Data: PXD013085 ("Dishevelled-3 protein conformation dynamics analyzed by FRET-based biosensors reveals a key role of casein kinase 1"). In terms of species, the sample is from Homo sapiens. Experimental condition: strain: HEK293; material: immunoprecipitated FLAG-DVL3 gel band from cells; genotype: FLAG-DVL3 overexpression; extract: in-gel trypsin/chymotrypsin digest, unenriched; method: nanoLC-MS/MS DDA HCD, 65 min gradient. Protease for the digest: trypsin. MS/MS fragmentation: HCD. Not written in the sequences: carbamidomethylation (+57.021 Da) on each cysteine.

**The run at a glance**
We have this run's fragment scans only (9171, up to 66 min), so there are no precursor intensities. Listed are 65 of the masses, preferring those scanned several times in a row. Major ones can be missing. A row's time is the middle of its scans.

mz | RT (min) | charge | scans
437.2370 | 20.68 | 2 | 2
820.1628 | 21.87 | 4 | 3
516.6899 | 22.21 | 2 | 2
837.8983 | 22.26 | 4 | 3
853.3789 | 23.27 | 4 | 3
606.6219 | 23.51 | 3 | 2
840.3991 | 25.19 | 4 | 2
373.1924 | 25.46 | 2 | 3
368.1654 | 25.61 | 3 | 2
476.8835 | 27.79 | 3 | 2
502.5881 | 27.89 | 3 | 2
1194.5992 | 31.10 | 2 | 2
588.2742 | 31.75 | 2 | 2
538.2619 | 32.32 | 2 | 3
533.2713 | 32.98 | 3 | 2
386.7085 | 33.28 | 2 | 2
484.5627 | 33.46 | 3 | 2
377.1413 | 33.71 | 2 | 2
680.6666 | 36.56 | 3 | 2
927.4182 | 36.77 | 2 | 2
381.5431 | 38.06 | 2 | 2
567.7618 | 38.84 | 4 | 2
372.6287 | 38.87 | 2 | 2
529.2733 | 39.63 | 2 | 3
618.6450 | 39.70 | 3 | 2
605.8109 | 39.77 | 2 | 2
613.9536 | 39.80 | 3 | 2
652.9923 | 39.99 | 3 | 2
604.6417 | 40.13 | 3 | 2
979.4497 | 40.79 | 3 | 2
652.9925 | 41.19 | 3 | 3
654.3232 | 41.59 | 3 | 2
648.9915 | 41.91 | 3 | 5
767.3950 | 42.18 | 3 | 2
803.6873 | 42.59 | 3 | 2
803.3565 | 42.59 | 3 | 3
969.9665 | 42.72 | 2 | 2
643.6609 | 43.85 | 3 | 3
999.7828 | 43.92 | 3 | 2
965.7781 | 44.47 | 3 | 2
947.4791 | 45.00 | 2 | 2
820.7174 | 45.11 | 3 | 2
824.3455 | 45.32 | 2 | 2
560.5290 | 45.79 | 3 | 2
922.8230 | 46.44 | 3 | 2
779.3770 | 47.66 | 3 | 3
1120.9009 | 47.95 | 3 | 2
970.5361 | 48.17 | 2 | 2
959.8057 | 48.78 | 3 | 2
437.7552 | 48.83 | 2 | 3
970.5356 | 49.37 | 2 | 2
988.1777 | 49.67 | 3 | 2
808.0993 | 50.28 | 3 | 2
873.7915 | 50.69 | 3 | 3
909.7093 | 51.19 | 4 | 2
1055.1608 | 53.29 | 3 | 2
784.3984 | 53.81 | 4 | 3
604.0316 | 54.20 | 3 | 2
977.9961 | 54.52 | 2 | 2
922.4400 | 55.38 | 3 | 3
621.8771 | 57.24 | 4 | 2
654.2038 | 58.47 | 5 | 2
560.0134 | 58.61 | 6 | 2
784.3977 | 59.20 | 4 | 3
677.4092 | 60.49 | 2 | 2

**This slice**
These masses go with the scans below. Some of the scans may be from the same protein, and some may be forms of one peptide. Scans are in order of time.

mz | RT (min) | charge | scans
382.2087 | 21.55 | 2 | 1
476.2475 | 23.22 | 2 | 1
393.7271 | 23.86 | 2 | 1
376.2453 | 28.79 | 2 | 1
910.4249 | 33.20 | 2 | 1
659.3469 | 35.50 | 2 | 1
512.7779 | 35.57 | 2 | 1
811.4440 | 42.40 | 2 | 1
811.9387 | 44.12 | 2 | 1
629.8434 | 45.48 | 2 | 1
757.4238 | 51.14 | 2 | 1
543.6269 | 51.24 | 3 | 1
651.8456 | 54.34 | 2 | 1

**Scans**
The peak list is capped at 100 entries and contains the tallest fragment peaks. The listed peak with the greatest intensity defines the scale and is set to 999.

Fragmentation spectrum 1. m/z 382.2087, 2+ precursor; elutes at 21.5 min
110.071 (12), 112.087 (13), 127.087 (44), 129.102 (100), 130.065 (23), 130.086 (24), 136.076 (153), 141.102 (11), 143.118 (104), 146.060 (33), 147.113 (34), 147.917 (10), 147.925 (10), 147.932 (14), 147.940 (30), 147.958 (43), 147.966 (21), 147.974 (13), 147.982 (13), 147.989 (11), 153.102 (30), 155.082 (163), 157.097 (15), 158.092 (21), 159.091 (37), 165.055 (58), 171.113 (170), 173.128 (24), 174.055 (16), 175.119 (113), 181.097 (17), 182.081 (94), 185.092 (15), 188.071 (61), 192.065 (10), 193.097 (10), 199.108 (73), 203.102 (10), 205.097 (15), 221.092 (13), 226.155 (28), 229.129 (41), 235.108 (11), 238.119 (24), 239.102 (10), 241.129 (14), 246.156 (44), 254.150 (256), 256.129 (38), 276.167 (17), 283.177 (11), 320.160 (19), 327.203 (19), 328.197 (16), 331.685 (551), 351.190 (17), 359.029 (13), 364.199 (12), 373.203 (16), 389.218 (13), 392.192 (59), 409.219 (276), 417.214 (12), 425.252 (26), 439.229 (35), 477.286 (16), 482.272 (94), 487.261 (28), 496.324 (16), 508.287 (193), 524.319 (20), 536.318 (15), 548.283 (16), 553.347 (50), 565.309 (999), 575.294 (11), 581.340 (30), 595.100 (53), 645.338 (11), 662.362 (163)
Proposed sequence: TPGVYAR
Estimated confidence: near certain
From: Chymotrypsinogen A (P00766, Bos taurus), a common contaminant
Ion assignments:
175.119 → y1
246.156 → y2
409.219 → y3
508.287 → y4
565.309 → y5
662.362 → y6
331.685 → y6²⁺
199.108 → b2
256.129 → b3
158.092 → y1-NH3
229.129 → y2-NH3
392.192 → y3-NH3
548.283 → y5-NH3
645.338 → y6-NH3
181.097 → b2-H2O
238.119 → b3-H2O
171.113 → a2
373.203 → p-H2O²⁺
127.087 → int PG-CO
129.102 → int GV-CO
155.082 → int PG
157.097 → int GV
235.108 → int YA
254.150 → int PGV
320.160 → int GVY
417.214 → int PGVY
112.087 → imm. R-NH3
136.076 → imm. Y

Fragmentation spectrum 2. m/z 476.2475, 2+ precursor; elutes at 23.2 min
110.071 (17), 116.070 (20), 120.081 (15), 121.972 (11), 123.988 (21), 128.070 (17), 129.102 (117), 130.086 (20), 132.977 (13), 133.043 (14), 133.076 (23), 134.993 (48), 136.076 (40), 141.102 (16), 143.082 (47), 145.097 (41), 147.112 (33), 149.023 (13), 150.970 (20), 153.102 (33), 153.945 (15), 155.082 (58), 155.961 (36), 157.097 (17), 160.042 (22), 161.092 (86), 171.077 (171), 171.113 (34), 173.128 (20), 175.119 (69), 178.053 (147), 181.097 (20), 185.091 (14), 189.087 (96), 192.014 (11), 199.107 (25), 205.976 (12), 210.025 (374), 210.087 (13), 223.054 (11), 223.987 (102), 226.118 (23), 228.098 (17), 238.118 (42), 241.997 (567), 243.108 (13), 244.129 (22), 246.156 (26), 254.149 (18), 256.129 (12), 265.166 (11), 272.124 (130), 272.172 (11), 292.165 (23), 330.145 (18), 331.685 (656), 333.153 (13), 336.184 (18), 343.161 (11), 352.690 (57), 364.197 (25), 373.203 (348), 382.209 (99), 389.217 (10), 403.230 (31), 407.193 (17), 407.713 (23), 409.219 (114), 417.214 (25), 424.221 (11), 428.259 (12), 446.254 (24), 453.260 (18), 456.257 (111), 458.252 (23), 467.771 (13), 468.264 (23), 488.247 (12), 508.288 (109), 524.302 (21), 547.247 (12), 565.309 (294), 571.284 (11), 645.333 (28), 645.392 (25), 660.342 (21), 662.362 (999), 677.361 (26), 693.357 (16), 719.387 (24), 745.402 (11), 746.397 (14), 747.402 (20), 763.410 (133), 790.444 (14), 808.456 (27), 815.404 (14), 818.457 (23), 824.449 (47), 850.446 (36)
Against scan 1, this peptide measures about 188.08 Da heavier. Recurring here: that scan's y1, y2, y3, y4, y5, y6 and y6²⁺.
Proposed sequence: TSTPGVYAR
Estimated confidence: near certain
From: Chymotrypsinogen A (P00766, Bos taurus), a common contaminant
Ion assignments:
175.119 → y1
246.156 → y2
409.219 → y3
508.288 → y4
565.309 → y5
662.362 → y6
331.685 → y6²⁺
763.410 → y7
382.209 → y7²⁺
850.446 → y8
189.087 → b2
645.333 → y6-NH3
745.402 → y7-H2O
373.203 → y7-H2O²⁺
417.214 → y8-NH3²⁺
171.077 → b2-H2O
272.124 → b3-H2O
161.092 → a2
129.102 → int GV-CO
155.082 → int PG
157.097 → int GV
171.113 → int TP-CO
181.097 → int TP-H2O
199.107 → int TP
238.118 → int TPG-H2O
254.149 → int PGV
256.129 → int TPG
343.161 → int STPG
488.247 → int PGVYA
136.076 → imm. Y

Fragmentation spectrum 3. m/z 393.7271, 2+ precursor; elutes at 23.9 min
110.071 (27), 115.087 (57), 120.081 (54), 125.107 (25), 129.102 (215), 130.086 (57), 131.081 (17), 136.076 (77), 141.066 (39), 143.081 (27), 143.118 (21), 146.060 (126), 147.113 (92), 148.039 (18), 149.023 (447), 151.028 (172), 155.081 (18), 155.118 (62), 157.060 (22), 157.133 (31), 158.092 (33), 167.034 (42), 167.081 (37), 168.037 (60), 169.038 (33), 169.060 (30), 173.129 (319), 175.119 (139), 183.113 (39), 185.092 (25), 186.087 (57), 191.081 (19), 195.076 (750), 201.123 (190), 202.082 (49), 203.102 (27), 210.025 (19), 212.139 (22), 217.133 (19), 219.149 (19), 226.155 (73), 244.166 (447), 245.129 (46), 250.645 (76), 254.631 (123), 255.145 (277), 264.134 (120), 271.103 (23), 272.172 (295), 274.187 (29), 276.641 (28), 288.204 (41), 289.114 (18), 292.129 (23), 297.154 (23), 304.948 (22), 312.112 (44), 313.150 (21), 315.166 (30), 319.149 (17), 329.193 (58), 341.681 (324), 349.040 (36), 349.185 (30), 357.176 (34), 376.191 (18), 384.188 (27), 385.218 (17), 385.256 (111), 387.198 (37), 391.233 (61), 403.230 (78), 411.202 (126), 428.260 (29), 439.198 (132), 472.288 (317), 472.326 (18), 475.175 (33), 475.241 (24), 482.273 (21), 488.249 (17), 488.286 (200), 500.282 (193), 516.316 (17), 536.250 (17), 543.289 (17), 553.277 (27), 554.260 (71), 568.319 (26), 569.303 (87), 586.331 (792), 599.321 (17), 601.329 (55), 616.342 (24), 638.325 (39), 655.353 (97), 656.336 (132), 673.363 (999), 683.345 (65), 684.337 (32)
Proposed sequence: LSNSPLR
Estimated confidence: near certain
From: Serine/arginine repetitive matrix protein 2 (SRRM2, Q9UQ35)
Ion assignments:
175.119 → y1
288.204 → y2
385.256 → y3
472.288 → y4
586.331 → y5
673.363 → y6
201.123 → b2
315.166 → b3
158.092 → y1-NH3
568.319 → y5-H2O
569.303 → y5-NH3
655.353 → y6-H2O
656.336 → y6-NH3
183.113 → b2-H2O
297.154 → b3-H2O
384.188 → b4-H2O
173.129 → a2
385.218 → p-NH3²⁺
271.103 → int SNS-H2O
289.114 → int SNS

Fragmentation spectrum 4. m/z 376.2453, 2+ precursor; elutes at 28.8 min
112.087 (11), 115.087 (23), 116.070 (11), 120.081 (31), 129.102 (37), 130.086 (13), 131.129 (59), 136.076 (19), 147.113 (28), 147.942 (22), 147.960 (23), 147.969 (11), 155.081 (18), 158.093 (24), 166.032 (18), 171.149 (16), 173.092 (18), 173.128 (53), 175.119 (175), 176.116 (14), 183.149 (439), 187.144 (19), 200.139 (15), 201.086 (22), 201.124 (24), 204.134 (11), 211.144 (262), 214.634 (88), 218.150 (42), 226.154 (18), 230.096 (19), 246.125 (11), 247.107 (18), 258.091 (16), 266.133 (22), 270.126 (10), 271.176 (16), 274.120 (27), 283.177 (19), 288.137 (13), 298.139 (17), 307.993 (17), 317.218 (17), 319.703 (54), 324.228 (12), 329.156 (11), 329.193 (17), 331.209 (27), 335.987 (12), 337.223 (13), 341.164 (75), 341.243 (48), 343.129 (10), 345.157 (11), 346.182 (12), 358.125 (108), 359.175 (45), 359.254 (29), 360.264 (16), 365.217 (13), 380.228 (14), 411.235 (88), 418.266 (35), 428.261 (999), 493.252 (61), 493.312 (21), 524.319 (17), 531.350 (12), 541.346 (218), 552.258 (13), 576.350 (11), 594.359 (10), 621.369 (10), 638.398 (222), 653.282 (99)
Proposed sequence: IPLPGVR
Estimated confidence: very likely
From: Periodic tryptophan protein 2 homolog (PWP2, Q15269) (or a close relative)
Ion assignments:
175.119 → y1
331.209 → y3
428.261 → y4
214.634 → y4²⁺
541.346 → y5
271.176 → y5²⁺
638.398 → y6
319.703 → y6²⁺
211.144 → b2
324.228 → b3
158.093 → y1-NH3
411.235 → y4-NH3
524.319 → y5-NH3
621.369 → y6-NH3
183.149 → a2
155.081 → int PG
365.217 → int PLPG
112.087 → imm. R-NH3

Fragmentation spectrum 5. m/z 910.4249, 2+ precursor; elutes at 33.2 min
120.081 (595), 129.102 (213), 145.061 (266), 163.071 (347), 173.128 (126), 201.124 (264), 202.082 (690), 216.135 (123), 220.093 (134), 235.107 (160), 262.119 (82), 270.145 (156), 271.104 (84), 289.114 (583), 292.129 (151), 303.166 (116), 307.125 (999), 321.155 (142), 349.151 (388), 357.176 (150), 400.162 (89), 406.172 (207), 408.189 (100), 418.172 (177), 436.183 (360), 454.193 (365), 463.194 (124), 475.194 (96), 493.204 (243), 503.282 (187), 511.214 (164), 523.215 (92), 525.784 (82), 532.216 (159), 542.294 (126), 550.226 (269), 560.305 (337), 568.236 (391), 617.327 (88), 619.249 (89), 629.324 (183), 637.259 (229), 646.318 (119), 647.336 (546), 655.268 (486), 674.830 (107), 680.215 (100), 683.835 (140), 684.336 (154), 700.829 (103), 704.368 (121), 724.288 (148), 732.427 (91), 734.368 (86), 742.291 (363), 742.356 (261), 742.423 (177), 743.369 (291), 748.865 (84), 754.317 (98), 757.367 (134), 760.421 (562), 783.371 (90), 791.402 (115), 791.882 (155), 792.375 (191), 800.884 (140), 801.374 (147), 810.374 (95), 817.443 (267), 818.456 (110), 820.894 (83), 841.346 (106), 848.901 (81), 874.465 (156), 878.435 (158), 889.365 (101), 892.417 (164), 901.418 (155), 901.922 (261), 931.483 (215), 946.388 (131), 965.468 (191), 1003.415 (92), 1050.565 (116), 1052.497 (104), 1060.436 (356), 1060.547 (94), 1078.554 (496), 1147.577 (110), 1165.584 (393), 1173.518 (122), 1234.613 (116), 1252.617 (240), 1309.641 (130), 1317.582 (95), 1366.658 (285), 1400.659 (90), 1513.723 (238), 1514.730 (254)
Proposed sequence: ISSSKGSLGGGFSSGGFSGGS
Estimated confidence: near certain
From: Keratin, type I cytoskeletal 10 (KRT10, P13645) (or a close relative), a common contaminant
Ion assignments:
163.071 → y2
220.093 → y3
307.125 → y4
454.193 → y5
511.214 → y6
568.236 → y7
655.268 → y8
889.365 → y10
946.388 → y11
1003.415 → y12
1060.436 → y13
1173.518 → y14
1317.582 → y16
810.374 → y19²⁺
201.124 → b2
503.282 → b5
560.305 → b6
647.336 → b7
760.421 → b8
817.443 → b9
874.465 → b10
931.483 → b11
1078.554 → b12
1165.584 → b13
1252.617 → b14
1309.641 → b15
1366.658 → b16
683.835 → b16²⁺
1513.723 → b17
757.367 → b17²⁺
800.884 → b18²⁺
145.061 → y2-H2O
202.082 → y3-H2O
289.114 → y4-H2O
436.183 → y5-H2O
493.204 → y6-H2O
550.226 → y7-H2O
637.259 → y8-H2O
724.288 → y9-H2O
270.145 → b3-H2O
357.176 → b4-H2O
542.294 → b6-H2O
629.324 → b7-H2O
1060.547 → b12-H2O
1147.577 → b13-H2O
1234.613 → b14-H2O
646.318 → b15-H2O²⁺
674.830 → b16-H2O²⁺
791.882 → b18-H2O²⁺
792.375 → b18-NH3²⁺
848.901 → b20-H2O²⁺
173.128 → a2
732.427 → a8
1050.565 → a12
901.418 → p-H2O²⁺
901.922 → p-NH3²⁺
216.135 → int SK
235.107 → int FS
262.119 → int GGF
292.129 → int GFS
303.166 → int SSK
349.151 → int GGFS
120.081 → imm. F
684.336 → b16²⁺ iso1
1514.730 → b17 iso1

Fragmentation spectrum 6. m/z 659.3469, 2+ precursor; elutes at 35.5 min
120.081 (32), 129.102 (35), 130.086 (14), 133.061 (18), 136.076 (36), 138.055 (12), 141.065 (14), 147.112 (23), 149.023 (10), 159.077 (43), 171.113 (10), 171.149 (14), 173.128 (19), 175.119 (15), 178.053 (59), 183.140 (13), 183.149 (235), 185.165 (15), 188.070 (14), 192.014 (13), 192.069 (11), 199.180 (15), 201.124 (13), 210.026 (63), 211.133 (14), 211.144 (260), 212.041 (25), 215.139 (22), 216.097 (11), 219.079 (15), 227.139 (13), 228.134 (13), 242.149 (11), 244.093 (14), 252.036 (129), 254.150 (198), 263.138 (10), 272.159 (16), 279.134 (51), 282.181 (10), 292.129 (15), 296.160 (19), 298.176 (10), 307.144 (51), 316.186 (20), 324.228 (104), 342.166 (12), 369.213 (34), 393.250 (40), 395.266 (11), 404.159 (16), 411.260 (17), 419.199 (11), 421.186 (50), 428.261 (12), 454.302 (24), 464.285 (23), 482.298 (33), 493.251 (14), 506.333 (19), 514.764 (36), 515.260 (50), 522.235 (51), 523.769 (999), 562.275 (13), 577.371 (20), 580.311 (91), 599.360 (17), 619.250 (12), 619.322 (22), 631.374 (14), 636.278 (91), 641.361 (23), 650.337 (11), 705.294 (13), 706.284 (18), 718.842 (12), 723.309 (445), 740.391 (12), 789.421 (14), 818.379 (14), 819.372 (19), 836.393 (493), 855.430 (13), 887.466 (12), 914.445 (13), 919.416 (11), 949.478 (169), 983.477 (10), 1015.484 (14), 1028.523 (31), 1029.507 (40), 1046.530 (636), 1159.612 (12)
Proposed sequence: ASLPLLSNTNCK
Estimated confidence: near certain
From: Chymotrypsinogen A (P00766, Bos taurus), a common contaminant
Ion assignments:
147.112 → y1
307.144 → y2
421.186 → y3
522.235 → y4
636.278 → y5
723.309 → y6
836.393 → y7
949.478 → y8
1046.530 → y9
523.769 → y9²⁺
1159.612 → y10
580.311 → y10²⁺
159.077 → b2
272.159 → b3
369.213 → b4
482.298 → b5
129.102 → y1-H2O
130.086 → y1-NH3
404.159 → y3-NH3
619.250 → y5-NH3
705.294 → y6-H2O
706.284 → y6-NH3
818.379 → y7-H2O
819.372 → y7-NH3
1028.523 → y9-H2O
1029.507 → y9-NH3
514.764 → y9-H2O²⁺
515.260 → y9-NH3²⁺
141.065 → b2-H2O
254.150 → b3-H2O
464.285 → b5-H2O
577.371 → b6-H2O
454.302 → a5
650.337 → p-H2O²⁺
173.128 → int SL-CO
183.149 → int LP-CO
201.124 → int SL
211.144 → int LP
216.097 → int NT
298.176 → int SLP
324.228 → int LPL
411.260 → int SLPL

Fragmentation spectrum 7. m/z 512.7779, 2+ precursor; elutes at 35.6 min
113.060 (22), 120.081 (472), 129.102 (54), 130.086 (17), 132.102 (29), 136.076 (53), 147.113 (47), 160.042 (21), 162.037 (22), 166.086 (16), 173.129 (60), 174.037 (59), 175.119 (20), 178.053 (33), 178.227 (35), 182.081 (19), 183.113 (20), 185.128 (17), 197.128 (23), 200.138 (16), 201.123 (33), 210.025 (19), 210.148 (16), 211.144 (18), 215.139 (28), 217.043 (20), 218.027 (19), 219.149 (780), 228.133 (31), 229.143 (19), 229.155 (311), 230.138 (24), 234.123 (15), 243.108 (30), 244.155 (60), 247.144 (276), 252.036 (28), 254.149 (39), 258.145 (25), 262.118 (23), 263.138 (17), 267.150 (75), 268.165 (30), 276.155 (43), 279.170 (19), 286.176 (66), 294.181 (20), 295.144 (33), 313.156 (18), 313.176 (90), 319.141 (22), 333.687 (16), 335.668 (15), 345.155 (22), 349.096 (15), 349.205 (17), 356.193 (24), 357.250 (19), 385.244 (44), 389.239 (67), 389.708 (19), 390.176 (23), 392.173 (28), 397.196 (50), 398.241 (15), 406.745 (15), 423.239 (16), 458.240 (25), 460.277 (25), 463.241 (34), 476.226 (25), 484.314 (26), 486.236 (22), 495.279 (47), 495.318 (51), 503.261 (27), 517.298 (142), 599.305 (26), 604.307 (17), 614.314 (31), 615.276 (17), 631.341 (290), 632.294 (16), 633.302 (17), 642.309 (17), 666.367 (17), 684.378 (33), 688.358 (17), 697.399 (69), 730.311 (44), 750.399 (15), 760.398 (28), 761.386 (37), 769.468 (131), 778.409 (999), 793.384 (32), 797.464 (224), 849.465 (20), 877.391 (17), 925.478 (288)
Proposed sequence: VFFNGALEK
Estimated confidence: near certain
From: Constitutive coactivator of PPAR-gamma-like protein 1 (FAM120A, Q9NZB2)
Ion assignments:
147.113 → y1
276.155 → y2
389.239 → y3
460.277 → y4
517.298 → y5
631.341 → y6
778.409 → y7
389.708 → y7²⁺
925.478 → y8
463.241 → y8²⁺
247.144 → b2
129.102 → y1-H2O
130.086 → y1-NH3
258.145 → y2-H2O
614.314 → y6-NH3
760.398 → y7-H2O
761.386 → y7-NH3
219.149 → a2
185.128 → int AL
234.123 → int FN-CO
243.108 → int NGA
262.118 → int FN
267.150 → int FF-CO
295.144 → int FF
319.141 → int FNG
356.193 → int NGAL
390.176 → int FNGA
120.081 → imm. F

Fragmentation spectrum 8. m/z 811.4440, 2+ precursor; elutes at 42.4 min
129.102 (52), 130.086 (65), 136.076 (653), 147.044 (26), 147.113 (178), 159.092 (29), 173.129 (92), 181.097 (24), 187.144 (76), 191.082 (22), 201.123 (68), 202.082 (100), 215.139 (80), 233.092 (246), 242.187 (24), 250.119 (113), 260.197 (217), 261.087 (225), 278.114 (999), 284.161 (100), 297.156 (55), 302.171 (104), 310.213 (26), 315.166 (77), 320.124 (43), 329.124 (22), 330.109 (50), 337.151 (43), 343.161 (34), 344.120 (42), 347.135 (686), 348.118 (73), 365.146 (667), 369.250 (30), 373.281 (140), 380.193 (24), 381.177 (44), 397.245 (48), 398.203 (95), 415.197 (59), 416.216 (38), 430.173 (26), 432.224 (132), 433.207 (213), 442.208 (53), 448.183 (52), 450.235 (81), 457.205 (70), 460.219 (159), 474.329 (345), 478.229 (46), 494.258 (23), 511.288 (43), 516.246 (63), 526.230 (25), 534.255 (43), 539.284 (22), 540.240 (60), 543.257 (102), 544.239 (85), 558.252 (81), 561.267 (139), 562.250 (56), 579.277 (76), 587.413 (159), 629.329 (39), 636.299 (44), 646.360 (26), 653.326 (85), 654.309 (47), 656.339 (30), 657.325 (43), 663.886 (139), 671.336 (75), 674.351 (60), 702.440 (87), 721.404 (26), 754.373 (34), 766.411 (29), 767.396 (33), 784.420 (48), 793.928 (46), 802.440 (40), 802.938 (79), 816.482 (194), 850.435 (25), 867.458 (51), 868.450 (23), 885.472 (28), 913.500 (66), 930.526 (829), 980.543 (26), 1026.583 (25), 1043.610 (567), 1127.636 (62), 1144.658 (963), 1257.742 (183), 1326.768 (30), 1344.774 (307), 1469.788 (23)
Proposed sequence: YNSLTINNDITLLK
Estimated confidence: near certain
From: Chymotrypsinogen A (P00766, Bos taurus), a common contaminant
Ion assignments:
147.113 → y1
260.197 → y2
373.281 → y3
474.329 → y4
587.413 → y5
702.440 → y6
816.482 → y7
930.526 → y8
1043.610 → y9
1144.658 → y10
1257.742 → y11
1344.774 → y12
278.114 → b2
365.146 → b3
478.229 → b4
579.277 → b5
129.102 → y1-H2O
130.086 → y1-NH3
242.187 → y2-H2O
913.500 → y8-NH3
1026.583 → y9-NH3
1127.636 → y10-NH3
1326.768 → y12-H2O
663.886 → y12-H2O²⁺
721.404 → y13-NH3²⁺
261.087 → b2-NH3
347.135 → b3-H2O
348.118 → b3-NH3
460.219 → b4-H2O
561.267 → b5-H2O
562.250 → b5-NH3
674.351 → b6-H2O
250.119 → a2
337.151 → a3
450.235 → a4
802.440 → p-H2O²⁺
802.938 → p-NH3²⁺
173.129 → int SL-CO
187.144 → int LT-CO
201.123 → int SL
202.082 → int NS
215.139 → int LT
284.161 → int SLT-H2O
297.156 → int NSL-H2O
302.171 → int SLT
315.166 → int NSL
343.161 → int NDI
344.120 → int NND
416.216 → int NSLT
457.205 → int INND
136.076 → imm. Y

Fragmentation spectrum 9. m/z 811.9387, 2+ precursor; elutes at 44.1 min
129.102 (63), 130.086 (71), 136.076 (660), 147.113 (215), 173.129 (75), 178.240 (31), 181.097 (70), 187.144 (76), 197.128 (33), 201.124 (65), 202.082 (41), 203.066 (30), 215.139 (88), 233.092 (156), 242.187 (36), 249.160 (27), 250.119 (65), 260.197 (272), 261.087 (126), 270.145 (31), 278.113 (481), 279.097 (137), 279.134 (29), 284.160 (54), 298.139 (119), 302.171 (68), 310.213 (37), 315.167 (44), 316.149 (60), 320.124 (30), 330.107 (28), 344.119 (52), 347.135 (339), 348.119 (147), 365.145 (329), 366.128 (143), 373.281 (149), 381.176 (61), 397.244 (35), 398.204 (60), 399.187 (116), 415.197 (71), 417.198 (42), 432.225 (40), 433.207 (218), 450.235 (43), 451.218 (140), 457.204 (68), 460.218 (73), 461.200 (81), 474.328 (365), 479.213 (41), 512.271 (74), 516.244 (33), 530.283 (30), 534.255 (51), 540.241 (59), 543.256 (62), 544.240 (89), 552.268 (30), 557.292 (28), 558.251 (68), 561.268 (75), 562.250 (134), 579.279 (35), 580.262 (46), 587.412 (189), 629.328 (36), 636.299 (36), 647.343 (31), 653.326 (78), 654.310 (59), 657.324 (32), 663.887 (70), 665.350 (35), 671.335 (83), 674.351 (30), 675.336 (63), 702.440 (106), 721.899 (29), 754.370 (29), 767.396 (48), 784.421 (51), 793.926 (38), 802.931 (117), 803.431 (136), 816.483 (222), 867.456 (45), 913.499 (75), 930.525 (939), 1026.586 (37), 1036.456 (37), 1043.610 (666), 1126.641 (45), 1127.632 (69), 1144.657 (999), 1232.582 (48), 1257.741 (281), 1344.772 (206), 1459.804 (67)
Against scan 8, the neutral mass is about 0.99 Da heavier. Shared peaks include scan 8's y5, y6, y7, y8, y9, y10, y11 and y12. Shifted by that mass: scan 8's b2 to 279.097, b3 to 366.128, b4 to 479.213, b5 to 580.262.
Proposed sequence: YN[+0.9840]SLTINNDITLLK
Estimated confidence: likely
Runners-up: YNSLTINNDITLLK via the M+1 peak (long shot)
From: Chymotrypsinogen A (P00766, Bos taurus), a common contaminant
Ion assignments under the best match:
147.113 → y1
260.197 → y2
373.281 → y3
474.328 → y4
587.412 → y5
702.440 → y6
816.483 → y7
930.525 → y8
1043.610 → y9
1144.657 → y10
1257.741 → y11
1344.772 → y12
1459.804 → y13
279.097 → b2
366.128 → b3
479.213 → b4
580.262 → b5
1036.456 → b9
129.102 → y1-H2O
130.086 → y1-NH3
242.187 → y2-H2O
913.499 → y8-NH3
1026.586 → y9-NH3
1126.641 → y10-H2O
1127.632 → y10-NH3
663.887 → y12-H2O²⁺
261.087 → b2-H2O
348.119 → b3-H2O
461.200 → b4-H2O
562.250 → b5-H2O
675.336 → b6-H2O
1232.582 → b11-H2O
451.218 → a4
552.268 → a5
802.931 → p-H2O²⁺
173.129 → int SL-CO
187.144 → int LT-CO
197.128 → int LT-H2O
201.124 → int SL
203.066 → int N[+0.9840]S
215.139 → int LT
284.160 → int SLT-H2O
298.139 → int N[+0.9840]SL-H2O
302.171 → int SLT
316.149 → int N[+0.9840]SL
344.119 → int NND
417.198 → int N[+0.9840]SLT
457.204 → int INND
136.076 → imm. Y
803.431 → p-H2O²⁺ iso1

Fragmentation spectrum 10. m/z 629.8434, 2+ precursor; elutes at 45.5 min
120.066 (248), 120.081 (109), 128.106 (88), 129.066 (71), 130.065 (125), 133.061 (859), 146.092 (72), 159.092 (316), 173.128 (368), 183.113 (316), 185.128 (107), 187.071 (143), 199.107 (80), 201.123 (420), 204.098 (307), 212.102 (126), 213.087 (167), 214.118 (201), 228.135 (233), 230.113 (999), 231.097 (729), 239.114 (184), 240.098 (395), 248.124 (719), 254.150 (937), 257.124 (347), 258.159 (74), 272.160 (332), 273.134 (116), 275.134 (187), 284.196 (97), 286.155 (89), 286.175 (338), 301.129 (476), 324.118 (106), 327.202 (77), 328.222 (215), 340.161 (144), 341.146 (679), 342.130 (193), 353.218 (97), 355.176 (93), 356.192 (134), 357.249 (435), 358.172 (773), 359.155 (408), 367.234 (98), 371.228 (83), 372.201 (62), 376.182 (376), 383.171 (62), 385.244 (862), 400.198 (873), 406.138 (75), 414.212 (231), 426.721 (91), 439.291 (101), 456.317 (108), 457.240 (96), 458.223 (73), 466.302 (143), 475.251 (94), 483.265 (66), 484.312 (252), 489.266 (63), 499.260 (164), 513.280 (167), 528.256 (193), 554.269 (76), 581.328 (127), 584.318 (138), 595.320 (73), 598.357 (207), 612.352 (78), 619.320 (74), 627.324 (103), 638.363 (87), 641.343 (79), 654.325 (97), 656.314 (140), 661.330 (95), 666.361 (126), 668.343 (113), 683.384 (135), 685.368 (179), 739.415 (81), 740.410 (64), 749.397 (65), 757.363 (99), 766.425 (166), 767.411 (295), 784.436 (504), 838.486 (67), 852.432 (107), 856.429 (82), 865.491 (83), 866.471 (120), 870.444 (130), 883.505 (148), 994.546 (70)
Proposed sequence: VTALVNWVQQT
Estimated confidence: near certain
From: Chymotrypsinogen A (P00766, Bos taurus), a common contaminant
Ion assignments:
120.066 → y1
248.124 → y2
376.182 → y3
475.251 → y4
661.330 → y5
201.123 → b2
272.160 → b3
385.244 → b4
484.312 → b5
598.357 → b6
784.436 → b7
883.505 → b8
230.113 → y2-H2O
231.097 → y2-NH3
358.172 → y3-H2O
359.155 → y3-NH3
457.240 → y4-H2O
458.223 → y4-NH3
757.363 → y6-H2O
856.429 → y7-H2O
183.113 → b2-H2O
254.150 → b3-H2O
367.234 → b4-H2O
466.302 → b5-H2O
581.328 → b6-NH3
766.425 → b7-H2O
767.411 → b7-NH3
865.491 → b8-H2O
866.471 → b8-NH3
173.128 → a2
357.249 → a4
456.317 → a5
185.128 → int AL
214.118 → int VN
228.135 → int VQ
257.124 → int QQ
258.159 → int WV-CO
273.134 → int NW-CO
284.196 → int ALV
286.155 → int WV
286.175 → int TAL
301.129 → int NW
327.202 → int LVN
356.192 → int VQQ
400.198 → int VNW
414.212 → int WVQ
513.280 → int LVNW
528.256 → int NWVQ
159.092 → imm. W

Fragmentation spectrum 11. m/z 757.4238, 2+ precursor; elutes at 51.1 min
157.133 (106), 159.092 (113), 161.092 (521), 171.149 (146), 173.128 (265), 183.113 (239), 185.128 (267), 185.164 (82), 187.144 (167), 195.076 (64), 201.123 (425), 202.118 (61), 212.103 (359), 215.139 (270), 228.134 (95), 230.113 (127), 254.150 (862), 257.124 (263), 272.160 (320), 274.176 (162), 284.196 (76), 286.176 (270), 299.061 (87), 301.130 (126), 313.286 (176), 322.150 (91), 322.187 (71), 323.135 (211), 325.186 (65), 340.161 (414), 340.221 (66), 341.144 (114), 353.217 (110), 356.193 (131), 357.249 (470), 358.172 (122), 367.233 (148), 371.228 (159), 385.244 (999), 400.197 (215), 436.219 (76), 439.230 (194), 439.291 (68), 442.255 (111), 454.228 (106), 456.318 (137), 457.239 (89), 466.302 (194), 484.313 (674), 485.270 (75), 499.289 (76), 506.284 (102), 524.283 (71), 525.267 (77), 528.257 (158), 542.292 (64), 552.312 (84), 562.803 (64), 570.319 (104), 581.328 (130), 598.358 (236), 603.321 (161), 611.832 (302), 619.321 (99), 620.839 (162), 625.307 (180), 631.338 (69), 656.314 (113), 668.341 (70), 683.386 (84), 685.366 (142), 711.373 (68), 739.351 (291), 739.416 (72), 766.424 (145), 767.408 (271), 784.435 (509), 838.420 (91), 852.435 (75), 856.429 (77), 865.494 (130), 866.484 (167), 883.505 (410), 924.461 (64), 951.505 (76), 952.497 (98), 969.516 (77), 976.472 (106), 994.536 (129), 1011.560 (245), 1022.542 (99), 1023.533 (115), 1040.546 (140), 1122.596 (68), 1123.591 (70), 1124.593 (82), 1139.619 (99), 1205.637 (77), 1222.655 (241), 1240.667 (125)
Against scan 10, the neutral mass is about 255.16 Da heavier. The peaks in common include scan 10's b2, b3, b4, b5, b6, b7 and b8. Moved by the same mass: scan 10's y3 to 631.338 (y6 here).
Proposed sequence: VTALVNWVQQTLAA
Estimated confidence: near certain
From: Chymotrypsinogen A (P00766, Bos taurus), a common contaminant
Ion assignments:
161.092 → y2
274.176 → y3
631.338 → y6
201.123 → b2
272.160 → b3
385.244 → b4
484.313 → b5
598.358 → b6
784.435 → b7
883.505 → b8
1011.560 → b9
1139.619 → b10
1240.667 → b11
485.270 → y5-H2O
183.113 → b2-H2O
254.150 → b3-H2O
367.233 → b4-H2O
466.302 → b5-H2O
581.328 → b6-NH3
766.424 → b7-H2O
767.408 → b7-NH3
865.494 → b8-H2O
866.484 → b8-NH3
994.536 → b9-NH3
1122.596 → b10-NH3
1222.655 → b11-H2O
173.128 → a2
357.249 → a4
456.318 → a5
157.133 → int AL-CO
185.128 → int AL
187.144 → int TL-CO
202.118 → int QT-CO
212.103 → int QT-H2O
215.139 → int TL
228.134 → int VQ
230.113 → int QT
257.124 → int QQ
284.196 → int ALV
286.176 → int TAL
301.130 → int NW
340.161 → int QQT-H2O
356.193 → int VQQ
358.172 → int QQT
400.197 → int VNW
457.239 → int VQQT
528.257 → int NWVQ
159.092 → imm. W
1123.591 → b10-NH3 iso1
1124.593 → b10-NH3 iso2

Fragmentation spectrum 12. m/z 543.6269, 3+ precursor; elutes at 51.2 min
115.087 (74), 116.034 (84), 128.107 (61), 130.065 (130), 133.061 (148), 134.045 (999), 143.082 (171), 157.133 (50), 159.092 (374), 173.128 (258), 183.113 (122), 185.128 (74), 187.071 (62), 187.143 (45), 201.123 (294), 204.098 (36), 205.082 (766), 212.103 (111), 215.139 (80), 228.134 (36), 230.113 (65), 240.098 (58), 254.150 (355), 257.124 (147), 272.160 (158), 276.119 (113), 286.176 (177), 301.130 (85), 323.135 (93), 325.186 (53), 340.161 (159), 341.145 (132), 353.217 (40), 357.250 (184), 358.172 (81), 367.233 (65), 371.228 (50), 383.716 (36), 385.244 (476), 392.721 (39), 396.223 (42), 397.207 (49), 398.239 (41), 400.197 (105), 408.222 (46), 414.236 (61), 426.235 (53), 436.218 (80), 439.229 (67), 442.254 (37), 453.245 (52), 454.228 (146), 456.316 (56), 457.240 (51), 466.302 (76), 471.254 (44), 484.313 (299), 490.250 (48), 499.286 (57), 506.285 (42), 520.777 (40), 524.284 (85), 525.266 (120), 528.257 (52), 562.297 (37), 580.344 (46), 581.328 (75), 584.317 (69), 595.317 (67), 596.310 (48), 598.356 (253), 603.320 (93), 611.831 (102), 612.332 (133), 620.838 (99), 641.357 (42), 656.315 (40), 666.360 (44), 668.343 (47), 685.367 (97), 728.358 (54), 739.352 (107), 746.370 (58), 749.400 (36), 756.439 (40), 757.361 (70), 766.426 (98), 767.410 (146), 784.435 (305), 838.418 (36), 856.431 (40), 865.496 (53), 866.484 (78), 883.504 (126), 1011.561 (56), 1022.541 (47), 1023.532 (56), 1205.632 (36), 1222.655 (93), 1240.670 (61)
Relative to scan 11, this peptide measures about 115.03 Da heavier. Shared peaks include scan 11's b3, b4, b5, b6, b7, b8, b9 and b11. Moved by the same mass: scan 11's y2 to 276.119 (y3 here), y6 to 746.370 (y7 here).
Proposed sequence: VTALVNWVQQTLAAN[+0.9840]
Estimated confidence: near certain
From: Chymotrypsinogen A (P00766, Bos taurus), a common contaminant
Ion assignments:
134.045 → y1
205.082 → y2
276.119 → y3
490.250 → y5
746.370 → y7
453.245 → y12³⁺
201.123 → b2
272.160 → b3
385.244 → b4
484.313 → b5
598.356 → b6
784.435 → b7
883.504 → b8
1011.561 → b9
1240.670 → b11
116.034 → y1-H2O
187.071 → y2-H2O
728.358 → y7-H2O
183.113 → b2-H2O
254.150 → b3-H2O
367.233 → b4-H2O
466.302 → b5-H2O
580.344 → b6-H2O
581.328 → b6-NH3
766.426 → b7-H2O
767.410 → b7-NH3
865.496 → b8-H2O
866.484 → b8-NH3
1222.655 → b11-H2O
173.128 → a2
357.250 → a4
456.316 → a5
756.439 → a7
115.087 → int AA-CO
143.082 → int AA
157.133 → int AL-CO
185.128 → int AL
187.143 → int TL-CO
212.103 → int QT-H2O
215.139 → int TL
228.134 → int VQ
230.113 → int QT
257.124 → int QQ
286.176 → int TAL
301.130 → int NW
340.161 → int QQT-H2O
358.172 → int QQT
398.239 → int ALVN
400.197 → int VNW
414.236 → int QTLA
457.240 → int VQQT
471.254 → int QQTL
528.257 → int NWVQ
159.092 → imm. W

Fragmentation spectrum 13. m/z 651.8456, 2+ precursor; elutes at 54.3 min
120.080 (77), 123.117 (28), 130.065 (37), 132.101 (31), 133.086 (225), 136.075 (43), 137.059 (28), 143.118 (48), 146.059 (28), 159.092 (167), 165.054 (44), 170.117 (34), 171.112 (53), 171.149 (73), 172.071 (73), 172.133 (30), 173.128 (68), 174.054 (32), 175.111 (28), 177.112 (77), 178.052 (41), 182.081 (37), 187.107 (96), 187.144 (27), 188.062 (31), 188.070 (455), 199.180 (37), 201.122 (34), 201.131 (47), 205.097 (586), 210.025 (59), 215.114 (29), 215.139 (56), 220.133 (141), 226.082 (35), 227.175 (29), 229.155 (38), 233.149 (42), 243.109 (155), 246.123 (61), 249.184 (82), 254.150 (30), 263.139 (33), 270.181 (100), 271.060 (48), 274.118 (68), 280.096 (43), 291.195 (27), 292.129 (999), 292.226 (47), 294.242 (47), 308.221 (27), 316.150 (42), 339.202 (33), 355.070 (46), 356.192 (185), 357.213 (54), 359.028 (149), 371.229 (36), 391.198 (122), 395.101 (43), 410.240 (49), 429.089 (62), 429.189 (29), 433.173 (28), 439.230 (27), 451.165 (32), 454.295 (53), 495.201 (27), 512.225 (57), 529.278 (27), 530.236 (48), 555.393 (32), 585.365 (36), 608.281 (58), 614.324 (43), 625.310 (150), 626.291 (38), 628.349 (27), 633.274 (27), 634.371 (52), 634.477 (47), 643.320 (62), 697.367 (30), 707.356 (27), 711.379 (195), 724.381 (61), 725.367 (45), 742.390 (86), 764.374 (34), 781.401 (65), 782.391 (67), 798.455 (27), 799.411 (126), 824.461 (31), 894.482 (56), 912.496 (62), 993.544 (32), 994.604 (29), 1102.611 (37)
Proposed sequence: NGAWTLVGIVSW
Estimated confidence: near certain
From: Chymotrypsinogen A (P00766, Bos taurus), a common contaminant
Ion assignments:
205.097 → y1
292.129 → y2
391.198 → y3
172.071 → b2
243.109 → b3
429.189 → b4
530.236 → b5
643.320 → b6
742.390 → b7
799.411 → b8
912.496 → b9
274.118 → y2-H2O
226.082 → b3-NH3
512.225 → b5-H2O
625.310 → b6-H2O
626.291 → b6-NH3
724.381 → b7-H2O
725.367 → b7-NH3
781.401 → b8-H2O
782.391 → b8-NH3
894.482 → b9-H2O
993.544 → b10-H2O
215.114 → a3
143.118 → int GI-CO
171.112 → int GI
187.107 → int VS
187.144 → int TL-CO
215.139 → int TL
270.181 → int LVG
357.213 → int GIVS
371.229 → int TLVG
159.092 → imm. W

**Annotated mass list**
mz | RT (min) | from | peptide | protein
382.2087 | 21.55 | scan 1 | TPGVYAR | Chymotrypsinogen A (P00766) of Bos taurus, a contaminant
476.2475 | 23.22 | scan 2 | TSTPGVYAR | Chymotrypsinogen A (P00766) of Bos taurus, a contaminant
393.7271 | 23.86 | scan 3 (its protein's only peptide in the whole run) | LSNSPLR | SRRM2 (rests on one peptide)
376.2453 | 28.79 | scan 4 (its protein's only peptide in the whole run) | IPLPGVR | PWP2 (or a close relative) (rests on one peptide)
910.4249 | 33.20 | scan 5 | ISSSKGSLGGGFSSGGFSGGS | KRT10 (or a close relative), a contaminant
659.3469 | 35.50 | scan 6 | ASLPLLSNTNCK | Chymotrypsinogen A (P00766) of Bos taurus, a contaminant
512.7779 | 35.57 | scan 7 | VFFNGALEK | FAM120A
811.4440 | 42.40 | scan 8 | YNSLTINNDITLLK | Chymotrypsinogen A (P00766) of Bos taurus, a contaminant
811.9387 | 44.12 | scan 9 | YN[+0.9840]SLTINNDITLLK (uncertain) | Chymotrypsinogen A (P00766) of Bos taurus, a contaminant
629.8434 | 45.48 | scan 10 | VTALVNWVQQT | Chymotrypsinogen A (P00766) of Bos taurus, a contaminant
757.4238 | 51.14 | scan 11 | VTALVNWVQQTLAA | Chymotrypsinogen A (P00766) of Bos taurus, a contaminant
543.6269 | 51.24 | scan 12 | VTALVNWVQQTLAAN[+0.9840] | Chymotrypsinogen A (P00766) of Bos taurus, a contaminant
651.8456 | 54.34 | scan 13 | NGAWTLVGIVSW | Chymotrypsinogen A (P00766) of Bos taurus, a contaminant

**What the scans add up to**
- Scans 1, 2, 6, 8, 9, 10, 11, 12 and 13: 8 peptides of Chymotrypsinogen A (P00766, Bos taurus), a common contaminant. These scans cover residues 94-107, 158-169, 204-215 and 222-245 of its 245 residues.